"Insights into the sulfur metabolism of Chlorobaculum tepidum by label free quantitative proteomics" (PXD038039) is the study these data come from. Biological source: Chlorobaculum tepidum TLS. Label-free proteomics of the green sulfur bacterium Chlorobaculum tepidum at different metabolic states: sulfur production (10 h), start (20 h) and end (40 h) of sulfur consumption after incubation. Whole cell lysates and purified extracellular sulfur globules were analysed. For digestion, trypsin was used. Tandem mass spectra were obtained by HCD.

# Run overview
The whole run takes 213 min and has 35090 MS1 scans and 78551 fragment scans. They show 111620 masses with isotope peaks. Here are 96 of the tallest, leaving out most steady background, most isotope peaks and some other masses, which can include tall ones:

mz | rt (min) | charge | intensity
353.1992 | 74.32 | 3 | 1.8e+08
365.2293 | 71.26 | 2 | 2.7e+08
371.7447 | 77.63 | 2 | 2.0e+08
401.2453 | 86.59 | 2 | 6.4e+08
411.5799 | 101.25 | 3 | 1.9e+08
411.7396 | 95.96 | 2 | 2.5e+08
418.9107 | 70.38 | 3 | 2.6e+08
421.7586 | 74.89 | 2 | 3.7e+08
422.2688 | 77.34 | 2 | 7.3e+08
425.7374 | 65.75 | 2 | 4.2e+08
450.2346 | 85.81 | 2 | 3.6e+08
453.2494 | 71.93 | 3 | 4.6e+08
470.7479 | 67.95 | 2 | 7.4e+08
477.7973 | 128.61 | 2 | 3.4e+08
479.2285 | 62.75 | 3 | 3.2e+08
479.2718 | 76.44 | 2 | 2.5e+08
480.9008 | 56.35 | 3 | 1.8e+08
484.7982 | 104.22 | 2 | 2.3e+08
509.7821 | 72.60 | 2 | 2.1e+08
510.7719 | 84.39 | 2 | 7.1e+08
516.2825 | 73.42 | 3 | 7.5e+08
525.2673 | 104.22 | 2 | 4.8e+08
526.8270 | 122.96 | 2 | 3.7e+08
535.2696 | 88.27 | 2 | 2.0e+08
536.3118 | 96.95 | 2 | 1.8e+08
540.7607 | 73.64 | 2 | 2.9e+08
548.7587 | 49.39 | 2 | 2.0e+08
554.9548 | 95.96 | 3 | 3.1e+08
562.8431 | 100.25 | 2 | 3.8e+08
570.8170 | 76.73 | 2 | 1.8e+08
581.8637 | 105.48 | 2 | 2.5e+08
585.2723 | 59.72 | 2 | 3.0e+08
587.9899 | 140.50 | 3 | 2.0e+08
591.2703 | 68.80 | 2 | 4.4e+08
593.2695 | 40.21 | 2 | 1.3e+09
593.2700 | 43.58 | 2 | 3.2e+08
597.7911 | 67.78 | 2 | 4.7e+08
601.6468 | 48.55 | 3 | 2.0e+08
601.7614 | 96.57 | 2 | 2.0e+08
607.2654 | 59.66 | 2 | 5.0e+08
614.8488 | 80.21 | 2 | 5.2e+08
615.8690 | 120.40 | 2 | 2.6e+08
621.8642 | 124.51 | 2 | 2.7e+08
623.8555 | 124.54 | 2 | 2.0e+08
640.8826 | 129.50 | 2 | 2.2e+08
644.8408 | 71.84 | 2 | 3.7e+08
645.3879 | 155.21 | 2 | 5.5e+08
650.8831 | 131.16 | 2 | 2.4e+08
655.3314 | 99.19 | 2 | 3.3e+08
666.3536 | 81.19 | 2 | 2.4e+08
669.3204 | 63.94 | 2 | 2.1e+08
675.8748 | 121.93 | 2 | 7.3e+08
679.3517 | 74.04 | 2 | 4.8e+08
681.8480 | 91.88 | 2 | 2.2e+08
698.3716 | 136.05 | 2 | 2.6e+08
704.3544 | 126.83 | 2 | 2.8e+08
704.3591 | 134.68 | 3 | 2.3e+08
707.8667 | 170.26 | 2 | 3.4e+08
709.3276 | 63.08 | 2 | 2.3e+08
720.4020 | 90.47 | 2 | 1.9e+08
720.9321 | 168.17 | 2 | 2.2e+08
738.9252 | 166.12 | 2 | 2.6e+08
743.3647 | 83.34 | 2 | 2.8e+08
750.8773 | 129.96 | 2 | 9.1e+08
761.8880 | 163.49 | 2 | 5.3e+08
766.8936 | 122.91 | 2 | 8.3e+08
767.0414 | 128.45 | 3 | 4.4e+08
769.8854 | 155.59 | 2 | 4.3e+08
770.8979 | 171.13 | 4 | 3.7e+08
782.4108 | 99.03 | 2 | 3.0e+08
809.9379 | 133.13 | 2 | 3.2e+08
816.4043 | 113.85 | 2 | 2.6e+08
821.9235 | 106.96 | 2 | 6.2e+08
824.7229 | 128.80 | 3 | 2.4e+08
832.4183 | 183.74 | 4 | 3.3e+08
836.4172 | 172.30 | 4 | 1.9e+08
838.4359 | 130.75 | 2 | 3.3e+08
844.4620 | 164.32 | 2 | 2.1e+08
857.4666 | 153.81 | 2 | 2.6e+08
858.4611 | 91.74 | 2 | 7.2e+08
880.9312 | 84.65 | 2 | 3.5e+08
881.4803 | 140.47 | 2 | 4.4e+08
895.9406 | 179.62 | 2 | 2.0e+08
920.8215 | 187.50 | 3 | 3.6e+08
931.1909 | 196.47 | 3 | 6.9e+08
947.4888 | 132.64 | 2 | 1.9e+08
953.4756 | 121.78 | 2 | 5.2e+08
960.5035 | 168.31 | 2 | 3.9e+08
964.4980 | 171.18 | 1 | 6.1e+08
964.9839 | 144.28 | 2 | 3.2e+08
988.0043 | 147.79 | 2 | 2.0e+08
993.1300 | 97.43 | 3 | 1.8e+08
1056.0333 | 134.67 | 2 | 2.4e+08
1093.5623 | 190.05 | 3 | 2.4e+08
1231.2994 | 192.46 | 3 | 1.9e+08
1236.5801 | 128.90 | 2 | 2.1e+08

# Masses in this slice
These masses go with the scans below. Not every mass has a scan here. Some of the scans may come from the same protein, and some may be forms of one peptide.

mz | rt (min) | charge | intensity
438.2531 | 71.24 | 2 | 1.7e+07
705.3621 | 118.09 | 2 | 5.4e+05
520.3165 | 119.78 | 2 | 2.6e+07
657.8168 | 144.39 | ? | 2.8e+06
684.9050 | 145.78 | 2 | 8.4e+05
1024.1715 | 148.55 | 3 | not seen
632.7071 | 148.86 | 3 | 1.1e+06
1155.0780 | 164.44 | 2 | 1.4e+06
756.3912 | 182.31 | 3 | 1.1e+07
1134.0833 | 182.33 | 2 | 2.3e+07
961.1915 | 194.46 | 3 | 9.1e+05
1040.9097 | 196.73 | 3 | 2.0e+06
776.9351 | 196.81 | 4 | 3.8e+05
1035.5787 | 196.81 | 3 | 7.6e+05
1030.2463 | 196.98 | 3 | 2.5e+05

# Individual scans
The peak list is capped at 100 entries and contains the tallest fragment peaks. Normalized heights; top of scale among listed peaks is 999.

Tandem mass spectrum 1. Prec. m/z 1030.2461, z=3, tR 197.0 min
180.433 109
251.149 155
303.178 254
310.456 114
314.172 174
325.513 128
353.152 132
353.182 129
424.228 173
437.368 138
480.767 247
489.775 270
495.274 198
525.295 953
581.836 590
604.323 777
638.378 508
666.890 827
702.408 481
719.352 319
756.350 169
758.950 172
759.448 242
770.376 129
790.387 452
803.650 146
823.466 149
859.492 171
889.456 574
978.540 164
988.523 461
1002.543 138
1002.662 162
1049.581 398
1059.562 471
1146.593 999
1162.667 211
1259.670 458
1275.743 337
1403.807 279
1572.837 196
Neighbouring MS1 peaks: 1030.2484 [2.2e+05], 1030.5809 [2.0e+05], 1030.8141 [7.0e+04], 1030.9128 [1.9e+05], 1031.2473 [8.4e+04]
Call: HLIMPATTIALLGAIEALLSAVVADGMIGAR 99%
Source protein: Sulfate transporter family protein (CT0714, Q8KEH5)
Annotation: b2 at 251.149; y3 at 303.178; int(AIE) at 314.172; b8-H2O++ at 424.228; b9-H2O++ at 480.767; b9++ at 489.775; b4 at 495.274; b10++ at 525.295; b11++ at 581.836; y6 at 604.323; b12++ at 638.378; b13++ at 666.890; b14++ at 702.408; y7 at 719.352; b15++ at 758.950; b15++ iso1 at 759.448; y8 at 790.387; b16++ at 823.466; y9 at 889.456; b9 at 978.540; y10 at 988.523; b10 at 1049.581; y11 at 1059.562; y12 at 1146.593; b11 at 1162.667; y13 at 1259.670; b12 at 1275.743; b14 at 1403.807; y16 at 1572.837

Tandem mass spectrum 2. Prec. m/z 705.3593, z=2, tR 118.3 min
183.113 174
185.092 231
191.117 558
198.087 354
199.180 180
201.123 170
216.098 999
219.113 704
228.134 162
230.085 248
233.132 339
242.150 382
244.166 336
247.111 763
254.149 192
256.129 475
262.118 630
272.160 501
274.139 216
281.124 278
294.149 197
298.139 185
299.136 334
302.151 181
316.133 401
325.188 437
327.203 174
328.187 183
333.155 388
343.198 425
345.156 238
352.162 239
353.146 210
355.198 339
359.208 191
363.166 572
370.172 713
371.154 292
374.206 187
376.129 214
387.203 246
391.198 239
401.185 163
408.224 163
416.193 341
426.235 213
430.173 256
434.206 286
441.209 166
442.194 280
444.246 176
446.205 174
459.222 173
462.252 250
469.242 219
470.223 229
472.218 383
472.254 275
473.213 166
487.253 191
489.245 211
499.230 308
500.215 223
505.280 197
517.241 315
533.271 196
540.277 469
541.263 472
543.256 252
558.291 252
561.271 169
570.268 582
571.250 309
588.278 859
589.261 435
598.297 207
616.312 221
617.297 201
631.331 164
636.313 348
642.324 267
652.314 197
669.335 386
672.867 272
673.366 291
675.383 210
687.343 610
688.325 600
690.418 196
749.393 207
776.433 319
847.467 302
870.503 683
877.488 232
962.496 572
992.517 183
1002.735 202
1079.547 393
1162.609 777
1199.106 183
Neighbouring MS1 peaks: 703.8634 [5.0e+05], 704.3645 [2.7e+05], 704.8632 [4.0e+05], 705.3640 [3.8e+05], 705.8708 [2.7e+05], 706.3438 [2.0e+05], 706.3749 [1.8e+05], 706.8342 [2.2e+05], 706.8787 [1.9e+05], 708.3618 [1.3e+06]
Call: VM[Oxidation]SIDATGLNMLK selected as M+1 75%
Source protein: Sulfate transporter family protein (CT0714, Q8KEH5), if the peptide is right
Annotation: b2-CH4SO at 183.113; a2 at 219.113; b2 at 247.111; b3-H2O at 316.133; y3-NH3 at 374.206; y4 at 505.280; y6 at 675.383; y7 at 776.433; y8 at 847.467; y9 at 962.496; y11 at 1162.609

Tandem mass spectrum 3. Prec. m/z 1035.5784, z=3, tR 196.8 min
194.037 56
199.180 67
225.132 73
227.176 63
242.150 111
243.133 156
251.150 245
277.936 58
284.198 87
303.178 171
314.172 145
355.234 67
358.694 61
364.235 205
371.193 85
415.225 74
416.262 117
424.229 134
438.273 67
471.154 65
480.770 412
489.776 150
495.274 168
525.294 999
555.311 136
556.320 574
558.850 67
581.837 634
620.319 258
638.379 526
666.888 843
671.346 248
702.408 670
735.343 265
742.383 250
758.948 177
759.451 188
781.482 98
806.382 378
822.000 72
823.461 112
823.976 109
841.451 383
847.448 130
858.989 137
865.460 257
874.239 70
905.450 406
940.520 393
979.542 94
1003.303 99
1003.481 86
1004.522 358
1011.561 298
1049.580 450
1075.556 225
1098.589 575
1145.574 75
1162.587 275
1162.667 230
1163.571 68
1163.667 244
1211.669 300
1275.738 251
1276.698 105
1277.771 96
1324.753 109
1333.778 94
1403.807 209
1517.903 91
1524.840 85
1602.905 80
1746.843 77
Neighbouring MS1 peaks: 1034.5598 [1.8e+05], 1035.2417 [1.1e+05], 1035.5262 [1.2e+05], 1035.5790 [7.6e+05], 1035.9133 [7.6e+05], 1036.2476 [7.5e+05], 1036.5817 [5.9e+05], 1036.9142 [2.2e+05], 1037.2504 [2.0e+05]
Against scan 1, the neutral mass is about 16.00 Da heavier. Recurring here: that scan's b11++, b12, b12++, b13++, b14, b14++, b15++ and y3. Moved by the same mass: scan 1's y6 to 620.319, y7 to 735.343, y8 to 806.382, y9 to 905.450, y10 to 1004.522.
Call: HLIMPATTIALLGAIEALLSAVVADGM[Oxidation]IGAR 99%
Source protein: Sulfate transporter family protein (CT0714, Q8KEH5)
Annotation: int(LI-CO) at 199.180; int(LI) at 227.176; int(LGA) at 242.150; int(IE) at 243.133; b2 at 251.150; int(LLG) at 284.198; y3 at 303.178; int(AIE) at 314.172; int(ALLG) at 355.234; b3 at 364.235; int(PATT) at 371.193; y4 at 416.262; b8-H2O++ at 424.229; b9-H2O++ at 480.770; b9++ at 489.776; b4 at 495.274; b10++ at 525.294; int(PATTIA) at 555.311; y6-CH4SO at 556.320; b11++ at 581.837; y6 at 620.319; b12++ at 638.379; b13++ at 666.888; y7-CH4SO at 671.346; b14++ at 702.408; y7 at 735.343; y8-CH4SO at 742.383; b15++ at 758.948; b15++ iso1 at 759.451; y8 at 806.382; y9-CH4SO at 841.451; b8-H2O at 847.448; b17++ at 858.989; b8 at 865.460; y9 at 905.450; y10-CH4SO at 940.520; y10 at 1004.522; y11-CH4SO at 1011.561; b10 at 1049.580; y11 at 1075.556; y12-CH4SO at 1098.589; y12 at 1162.587; b11 at 1162.667; b11 iso1 at 1163.667; y13-CH4SO at 1211.669; b12 at 1275.738; y14-CH4SO at 1324.753; b14 at 1403.807; y16-CH4SO at 1524.840

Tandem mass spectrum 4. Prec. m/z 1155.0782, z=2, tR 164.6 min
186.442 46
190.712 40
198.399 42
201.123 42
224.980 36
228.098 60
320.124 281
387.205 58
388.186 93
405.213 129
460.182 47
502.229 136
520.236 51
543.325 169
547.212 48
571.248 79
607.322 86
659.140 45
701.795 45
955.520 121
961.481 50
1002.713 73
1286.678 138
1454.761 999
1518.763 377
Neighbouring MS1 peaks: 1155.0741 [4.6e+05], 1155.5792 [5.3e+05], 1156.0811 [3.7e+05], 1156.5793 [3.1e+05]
Call: FGDISASIPAPSFPSLDM[Oxidation]ATIR 60%
Source protein: Sulfate transporter family protein (CT0714, Q8KEH5), if the peptide is right
Annotation: b3 at 320.124; b5-H2O at 502.229; b5 at 520.236; y5-CH4SO at 543.325; y5 at 607.322; y9-CH4SO at 955.520; y12-CH4SO at 1286.678; y14-CH4SO at 1454.761; y14 at 1518.763

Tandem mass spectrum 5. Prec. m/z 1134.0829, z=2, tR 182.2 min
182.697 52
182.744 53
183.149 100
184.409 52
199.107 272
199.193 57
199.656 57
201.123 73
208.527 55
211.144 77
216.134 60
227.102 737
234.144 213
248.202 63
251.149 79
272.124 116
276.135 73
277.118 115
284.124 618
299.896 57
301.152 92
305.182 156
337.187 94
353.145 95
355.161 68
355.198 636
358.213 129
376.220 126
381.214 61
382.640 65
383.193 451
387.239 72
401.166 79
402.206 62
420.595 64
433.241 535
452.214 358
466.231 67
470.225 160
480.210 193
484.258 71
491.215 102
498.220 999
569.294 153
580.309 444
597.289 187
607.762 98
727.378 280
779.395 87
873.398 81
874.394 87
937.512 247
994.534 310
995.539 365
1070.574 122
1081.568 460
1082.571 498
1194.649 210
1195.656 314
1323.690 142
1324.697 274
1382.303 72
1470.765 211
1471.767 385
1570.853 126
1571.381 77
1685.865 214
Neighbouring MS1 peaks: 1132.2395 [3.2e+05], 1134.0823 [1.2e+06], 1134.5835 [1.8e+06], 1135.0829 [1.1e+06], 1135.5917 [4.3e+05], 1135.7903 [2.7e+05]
Call: SIPEGVDVFEISGPLFFGAASK 99%
Source protein: Sulfate transporter family protein (CT0714, Q8KEH5)
Annotation: b2 at 201.123; y2-H2O at 216.134; y2 at 234.144; int(GVD) at 272.124; int(FGA) at 276.135; int(PEG) at 284.124; y3 at 305.182; int(ISGP) at 355.198; y4-H2O at 358.213; y4 at 376.220; int(PEGV) at 383.193; int(EGVD) at 401.166; y5 at 433.241; b5-H2O at 466.231; int(DVFE) at 491.215; int(PEGVD) at 498.220; y6 at 580.309; int(PEGVDV) at 597.289; y7 at 727.378; b8-H2O at 779.395; y9 at 937.512; y10 at 994.534; y10 iso1 at 995.539; y11 at 1081.568; y11 iso1 at 1082.571; y12 at 1194.649; y13 at 1323.690; y14 at 1470.765

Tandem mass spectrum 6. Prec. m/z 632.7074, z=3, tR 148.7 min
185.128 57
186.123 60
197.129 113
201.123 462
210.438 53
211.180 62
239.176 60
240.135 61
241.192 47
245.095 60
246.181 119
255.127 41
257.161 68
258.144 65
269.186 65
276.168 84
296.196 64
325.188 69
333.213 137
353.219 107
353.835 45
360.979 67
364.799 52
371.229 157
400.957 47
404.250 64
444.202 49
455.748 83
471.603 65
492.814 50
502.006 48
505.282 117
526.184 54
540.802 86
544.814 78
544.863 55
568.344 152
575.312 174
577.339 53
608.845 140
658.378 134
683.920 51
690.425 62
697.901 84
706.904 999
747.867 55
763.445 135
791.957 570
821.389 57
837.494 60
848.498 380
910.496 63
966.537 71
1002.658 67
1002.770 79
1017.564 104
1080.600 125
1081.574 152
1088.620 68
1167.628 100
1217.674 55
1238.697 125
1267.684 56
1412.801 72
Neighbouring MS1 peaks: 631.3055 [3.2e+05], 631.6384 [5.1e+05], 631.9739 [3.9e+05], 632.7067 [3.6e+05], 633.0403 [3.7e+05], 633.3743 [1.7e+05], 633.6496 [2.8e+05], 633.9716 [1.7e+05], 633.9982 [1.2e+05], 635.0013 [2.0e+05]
Call: SLLGLPVQGRPAGFVASVK 99%
Source protein: Sulfate transporter family protein (CT0714, Q8KEH5)
Annotation: int(PV) at 197.129; b2 at 201.123; int(VAS-H2O) at 240.135; y2 at 246.181; int(VAS) at 258.144; b3-H2O at 296.196; int(PVQ) at 325.188; y3 at 333.213; b4-H2O at 353.219; b4 at 371.229; y4 at 404.250; y11++ at 544.814; y12++ at 608.845; y13++ at 658.378; y14-H2O++ at 697.901; y14++ at 706.904; y15++ at 763.445; y16++ at 791.957; y17++ at 848.498; y11 at 1088.620; y14 at 1412.801

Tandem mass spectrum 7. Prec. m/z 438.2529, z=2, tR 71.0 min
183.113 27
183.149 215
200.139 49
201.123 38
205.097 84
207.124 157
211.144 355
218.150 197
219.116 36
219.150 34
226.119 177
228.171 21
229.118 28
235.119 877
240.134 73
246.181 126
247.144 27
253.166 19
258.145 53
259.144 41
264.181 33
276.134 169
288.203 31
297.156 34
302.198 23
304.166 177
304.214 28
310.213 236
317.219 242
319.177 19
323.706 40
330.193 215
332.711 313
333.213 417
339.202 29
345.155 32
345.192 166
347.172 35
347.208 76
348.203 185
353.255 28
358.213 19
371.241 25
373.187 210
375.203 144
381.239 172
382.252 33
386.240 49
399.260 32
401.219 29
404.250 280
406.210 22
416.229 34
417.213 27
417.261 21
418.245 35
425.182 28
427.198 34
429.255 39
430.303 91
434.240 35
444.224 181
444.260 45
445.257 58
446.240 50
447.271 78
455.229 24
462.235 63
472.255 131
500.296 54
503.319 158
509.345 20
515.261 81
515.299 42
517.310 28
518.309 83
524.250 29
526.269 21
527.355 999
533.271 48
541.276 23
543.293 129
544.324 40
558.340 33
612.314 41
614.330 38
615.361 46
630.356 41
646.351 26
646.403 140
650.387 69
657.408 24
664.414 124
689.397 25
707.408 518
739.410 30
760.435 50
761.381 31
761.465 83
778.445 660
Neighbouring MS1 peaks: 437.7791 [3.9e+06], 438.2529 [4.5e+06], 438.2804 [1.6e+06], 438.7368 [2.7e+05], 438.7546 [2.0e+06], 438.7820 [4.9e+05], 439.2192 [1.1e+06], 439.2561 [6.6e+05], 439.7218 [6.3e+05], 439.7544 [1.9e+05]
Compared with scan 6, this peptide measures about 1020.61 Da lighter. Shared peaks include scan 6's y2, y3 and y4.
Call: PAGFVASVK 99%
Source protein: Sulfate transporter family protein (CT0714, Q8KEH5)
Annotation: b3 at 226.119; y2-H2O at 228.171; int(VAS-H2O) at 240.134; y2 at 246.181; int(VAS) at 258.145; int(AGF) at 276.134; int(GFV) at 304.166; y3 at 333.213; a4 at 345.192; b4 at 373.187; int(AGFV) at 375.203; y4-H2O at 386.240; y4 at 404.250; a5 at 444.260; b5 at 472.255; y5 at 503.319; a6 at 515.299; b6 at 543.293; b7-H2O at 612.314; y6 at 650.387; y7-H2O at 689.397; y7 at 707.408; y8-H2O at 760.435; y8 at 778.445

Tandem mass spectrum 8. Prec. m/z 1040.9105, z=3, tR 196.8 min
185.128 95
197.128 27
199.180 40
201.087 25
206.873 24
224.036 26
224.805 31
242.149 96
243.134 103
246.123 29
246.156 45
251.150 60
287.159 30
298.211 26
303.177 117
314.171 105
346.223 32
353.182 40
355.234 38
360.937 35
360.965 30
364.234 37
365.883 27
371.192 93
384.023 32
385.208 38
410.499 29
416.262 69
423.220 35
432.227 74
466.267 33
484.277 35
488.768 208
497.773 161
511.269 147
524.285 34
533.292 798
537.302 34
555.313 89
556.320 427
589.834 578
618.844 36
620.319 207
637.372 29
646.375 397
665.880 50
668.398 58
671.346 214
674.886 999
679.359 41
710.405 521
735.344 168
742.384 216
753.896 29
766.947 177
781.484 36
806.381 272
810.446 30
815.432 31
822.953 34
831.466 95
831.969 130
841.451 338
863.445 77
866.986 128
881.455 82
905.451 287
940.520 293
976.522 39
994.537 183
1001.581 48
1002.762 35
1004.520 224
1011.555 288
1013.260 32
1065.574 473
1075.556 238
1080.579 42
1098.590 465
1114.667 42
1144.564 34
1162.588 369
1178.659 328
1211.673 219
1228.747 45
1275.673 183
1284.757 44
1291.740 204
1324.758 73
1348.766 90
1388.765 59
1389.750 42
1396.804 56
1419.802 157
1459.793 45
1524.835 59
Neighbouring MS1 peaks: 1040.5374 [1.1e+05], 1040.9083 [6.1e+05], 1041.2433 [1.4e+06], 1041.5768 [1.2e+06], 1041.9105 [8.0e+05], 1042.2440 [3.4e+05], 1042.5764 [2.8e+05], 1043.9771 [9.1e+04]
Against scan 3, this peptide measures about 16.00 Da heavier. Recurring here: that scan's y4, y6, y7, y8, y9, y10, y11 and y12. Moved by the same mass, divided by the ion's charge: that scan's b4 to 511.269, b8 to 881.455, b9++ to 497.773, b10 to 1065.574, b10++ to 533.292.
Call: HLIM[Oxidation]PATTIALLGAIEALLSAVVADGM[Oxidation]IGAR 99%
Source protein: Sulfate transporter family protein (CT0714, Q8KEH5)
Annotation: int(IA) at 185.128; int(EA) at 201.087; int(LGA) at 242.149; int(IE) at 243.134; y2 at 246.156; b2 at 251.150; int(IAL) at 298.211; y3 at 303.177; int(AIE) at 314.171; b3-H2O at 346.223; int(ALLG) at 355.234; b3 at 364.234; int(PATT) at 371.192; int(AIEA) at 385.208; y4 at 416.262; b8-H2O++ at 432.227; int(PATTI) at 484.277; b9-H2O++ at 488.768; b9++ at 497.773; b4 at 511.269; b10-H2O++ at 524.285; b10++ at 533.292; int(PATTIA) at 555.313; y6-CH4SO at 556.320; b11++ at 589.834; y6 at 620.319; b12-H2O++ at 637.372; b12++ at 646.375; b13-H2O++ at 665.880; y7-CH4SO at 671.346; b13++ at 674.886; b6 at 679.359; b14++ at 710.405; y7 at 735.344; y8-CH4SO at 742.384; b15++ at 766.947; y8 at 806.381; b16++ at 831.466; b16++ iso1 at 831.969; y9-CH4SO at 841.451; b8-H2O at 863.445; b17++ at 866.986; b8 at 881.455; y9 at 905.451; y10-CH4SO at 940.520; b9-H2O at 976.522; b9 at 994.537; b10-CH4SO at 1001.581; y10 at 1004.520; y11-CH4SO at 1011.555; b10 at 1065.574; y11 at 1075.556; y12-CH4SO at 1098.590; b11-CH4SO at 1114.667; y12 at 1162.588; b11 at 1178.659; y13-CH4SO at 1211.673; y13 at 1275.673; b12 at 1291.740; y14-CH4SO at 1324.758; b13 at 1348.766; y14 at 1388.765; b14 at 1419.802; y15 at 1459.793; y16-CH4SO at 1524.835

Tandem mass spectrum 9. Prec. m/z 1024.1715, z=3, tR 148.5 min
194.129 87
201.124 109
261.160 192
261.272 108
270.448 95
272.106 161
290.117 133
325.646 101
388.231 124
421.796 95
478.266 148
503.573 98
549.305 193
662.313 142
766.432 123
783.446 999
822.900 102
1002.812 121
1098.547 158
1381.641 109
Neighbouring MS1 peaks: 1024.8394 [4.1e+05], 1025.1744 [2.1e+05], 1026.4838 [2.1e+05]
Call: MASLANVGVITGELKDEEDEADPNAIVNR 60%
Source protein: Sulfate transporter family protein (CT0714, Q8KEH5), if the peptide is right
Annotation: int(SL) at 201.124; b3-H2O at 272.106; b3 at 290.117; y3 at 388.231; y7-NH3 at 766.432; y7 at 783.446; y10 at 1098.547

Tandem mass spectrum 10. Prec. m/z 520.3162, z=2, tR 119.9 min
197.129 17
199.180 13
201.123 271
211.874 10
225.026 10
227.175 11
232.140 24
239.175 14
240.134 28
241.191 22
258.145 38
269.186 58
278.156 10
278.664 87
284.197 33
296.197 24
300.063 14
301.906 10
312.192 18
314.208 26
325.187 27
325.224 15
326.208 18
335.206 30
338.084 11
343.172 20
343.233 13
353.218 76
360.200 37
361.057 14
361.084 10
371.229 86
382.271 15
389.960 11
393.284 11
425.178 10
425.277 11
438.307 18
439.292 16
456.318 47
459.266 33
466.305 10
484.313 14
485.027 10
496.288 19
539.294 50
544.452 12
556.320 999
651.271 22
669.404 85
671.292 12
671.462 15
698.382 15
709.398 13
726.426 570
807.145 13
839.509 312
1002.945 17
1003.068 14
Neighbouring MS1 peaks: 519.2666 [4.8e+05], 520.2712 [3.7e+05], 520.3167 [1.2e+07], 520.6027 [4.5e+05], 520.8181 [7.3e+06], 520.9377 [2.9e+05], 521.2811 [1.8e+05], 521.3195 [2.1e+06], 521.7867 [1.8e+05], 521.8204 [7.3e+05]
Compared with scan 6, the neutral mass is about 856.48 Da lighter. The peaks in common include scan 6's b2 and b4. Shifted by that mass, divided by the ion's charge: that scan's y11 to 232.140 (y2 here), y14 to 556.320 (y5 here), y14++ to 278.664 (y5++ here), y15++ to 335.206 (y6++ here).
Call: SLLGLPVQGR 99%
Source protein: Sulfate transporter family protein (CT0714, Q8KEH5)
Annotation: int(PV) at 197.129; int(LL-CO) at 199.180; b2 at 201.123; int(LL) at 227.175; y2 at 232.140; y5++ at 278.664; int(LLG) at 284.197; b3-H2O at 296.197; b3 at 314.208; int(PVQ) at 325.187; y6++ at 335.206; y3-NH3 at 343.172; a4 at 343.233; b4-H2O at 353.218; y3 at 360.200; b4 at 371.229; a5 at 456.318; y4 at 459.266; b5-H2O at 466.305; b5 at 484.313; y5-NH3 at 539.294; y5 at 556.320; y6 at 669.404; y7-NH3 at 709.398; y7 at 726.426; y8 at 839.509

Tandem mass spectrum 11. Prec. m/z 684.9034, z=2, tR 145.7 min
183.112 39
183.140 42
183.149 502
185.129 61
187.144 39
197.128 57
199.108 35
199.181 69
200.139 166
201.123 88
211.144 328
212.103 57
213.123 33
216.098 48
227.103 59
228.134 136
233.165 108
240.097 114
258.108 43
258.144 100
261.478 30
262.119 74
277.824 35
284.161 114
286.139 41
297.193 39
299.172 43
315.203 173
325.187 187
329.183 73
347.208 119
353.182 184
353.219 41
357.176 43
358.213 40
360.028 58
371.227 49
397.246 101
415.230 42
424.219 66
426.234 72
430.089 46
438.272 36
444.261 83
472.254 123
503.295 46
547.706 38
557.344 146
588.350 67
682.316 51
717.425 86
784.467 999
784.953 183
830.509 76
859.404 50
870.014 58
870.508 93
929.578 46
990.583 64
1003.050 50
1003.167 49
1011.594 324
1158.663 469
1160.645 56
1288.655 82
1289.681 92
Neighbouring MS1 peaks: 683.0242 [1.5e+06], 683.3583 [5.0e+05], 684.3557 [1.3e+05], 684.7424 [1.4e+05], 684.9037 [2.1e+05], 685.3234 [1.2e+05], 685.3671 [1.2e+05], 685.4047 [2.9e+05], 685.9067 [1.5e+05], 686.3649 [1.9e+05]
Call: PLFGGIPVTGAIAR 85%
Source protein: Sulfate transporter family protein (CT0714, Q8KEH5)
Annotation: int(VT-H2O) at 183.112; a2 at 183.149; int(AI) at 185.129; int(PV) at 197.128; int(VT) at 201.123; b2 at 211.144; int(GGI) at 228.134; int(VTG) at 258.144; int(FGG) at 262.119; int(GGIP) at 325.187; int(VTGA) at 329.183; b3 at 358.213; b4 at 415.230; int(PVTGA) at 426.234; a5 at 444.261; b5 at 472.254; y6 at 588.350; y8 at 784.467; y11 at 1011.594; y12 at 1158.663

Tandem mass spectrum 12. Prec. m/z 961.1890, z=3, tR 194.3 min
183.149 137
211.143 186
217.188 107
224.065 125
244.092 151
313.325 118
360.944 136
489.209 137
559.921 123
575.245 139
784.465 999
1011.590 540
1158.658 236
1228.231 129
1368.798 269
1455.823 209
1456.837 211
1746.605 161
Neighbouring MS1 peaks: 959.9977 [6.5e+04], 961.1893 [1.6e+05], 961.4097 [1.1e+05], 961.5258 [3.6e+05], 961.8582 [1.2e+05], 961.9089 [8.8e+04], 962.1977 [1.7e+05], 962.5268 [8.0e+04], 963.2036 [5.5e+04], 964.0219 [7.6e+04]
Relative to scan 11, the neutral mass is about 1512.75 Da heavier. Recurring here: that scan's y8, y11 and y12.
Call: SNMELVAQGVANIVSPLFGGIPVTGAIAR 60%
Source protein: Sulfate transporter family protein (CT0714, Q8KEH5), if the peptide is right
Annotation: int(PL-CO) at 183.149; int(PL) at 211.143; b5 at 575.245; y8 at 784.465; y11 at 1011.590; y12 at 1158.658; y14 at 1368.798; y15 at 1455.823; y15 iso1 at 1456.837

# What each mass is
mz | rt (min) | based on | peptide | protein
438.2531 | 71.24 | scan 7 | PAGFVASVK | Sulfate transporter family protein (Q8KEH5)
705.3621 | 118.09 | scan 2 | VM[Oxidation]SIDATGLNMLK selected as M+1 (uncertain) | Sulfate transporter family protein (Q8KEH5), if the peptide is right
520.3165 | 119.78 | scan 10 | SLLGLPVQGR | Sulfate transporter family protein (Q8KEH5)
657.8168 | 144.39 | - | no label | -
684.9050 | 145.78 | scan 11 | PLFGGIPVTGAIAR | Sulfate transporter family protein (Q8KEH5)
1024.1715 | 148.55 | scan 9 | MASLANVGVITGELKDEEDEADPNAIVNR (uncertain) | Sulfate transporter family protein (Q8KEH5), if the peptide is right
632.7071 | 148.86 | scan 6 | SLLGLPVQGRPAGFVASVK | Sulfate transporter family protein (Q8KEH5)
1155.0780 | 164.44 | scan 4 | FGDISASIPAPSFPSLDM[Oxidation]ATIR (uncertain) | Sulfate transporter family protein (Q8KEH5), if the peptide is right
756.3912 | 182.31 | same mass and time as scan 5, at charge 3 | SIPEGVDVFEISGPLFFGAASK | Sulfate transporter family protein (Q8KEH5)
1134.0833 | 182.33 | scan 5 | SIPEGVDVFEISGPLFFGAASK | Sulfate transporter family protein (Q8KEH5)
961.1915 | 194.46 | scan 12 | SNMELVAQGVANIVSPLFGGIPVTGAIAR (uncertain) | Sulfate transporter family protein (Q8KEH5), if the peptide is right
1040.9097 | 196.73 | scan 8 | HLIM[Oxidation]PATTIALLGAIEALLSAVVADGM[Oxidation]IGAR | Sulfate transporter family protein (Q8KEH5)
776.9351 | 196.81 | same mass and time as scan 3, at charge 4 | HLIMPATTIALLGAIEALLSAVVADGM[Oxidation]IGAR | Sulfate transporter family protein (Q8KEH5)
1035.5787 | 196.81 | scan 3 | HLIMPATTIALLGAIEALLSAVVADGM[Oxidation]IGAR | Sulfate transporter family protein (Q8KEH5)
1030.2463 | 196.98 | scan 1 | HLIMPATTIALLGAIEALLSAVVADGMIGAR | Sulfate transporter family protein (Q8KEH5)

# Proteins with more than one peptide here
- Scans 1, 3, 5, 6, 7, 8, 10 and 11: 6 peptides of Sulfate transporter family protein (CT0714, Q8KEH5). These scans cover residues 283-313, 331-344, 476-497 and 584-602 of its 618 residues. Scans 2, 4, 9 and 12 may belong here too.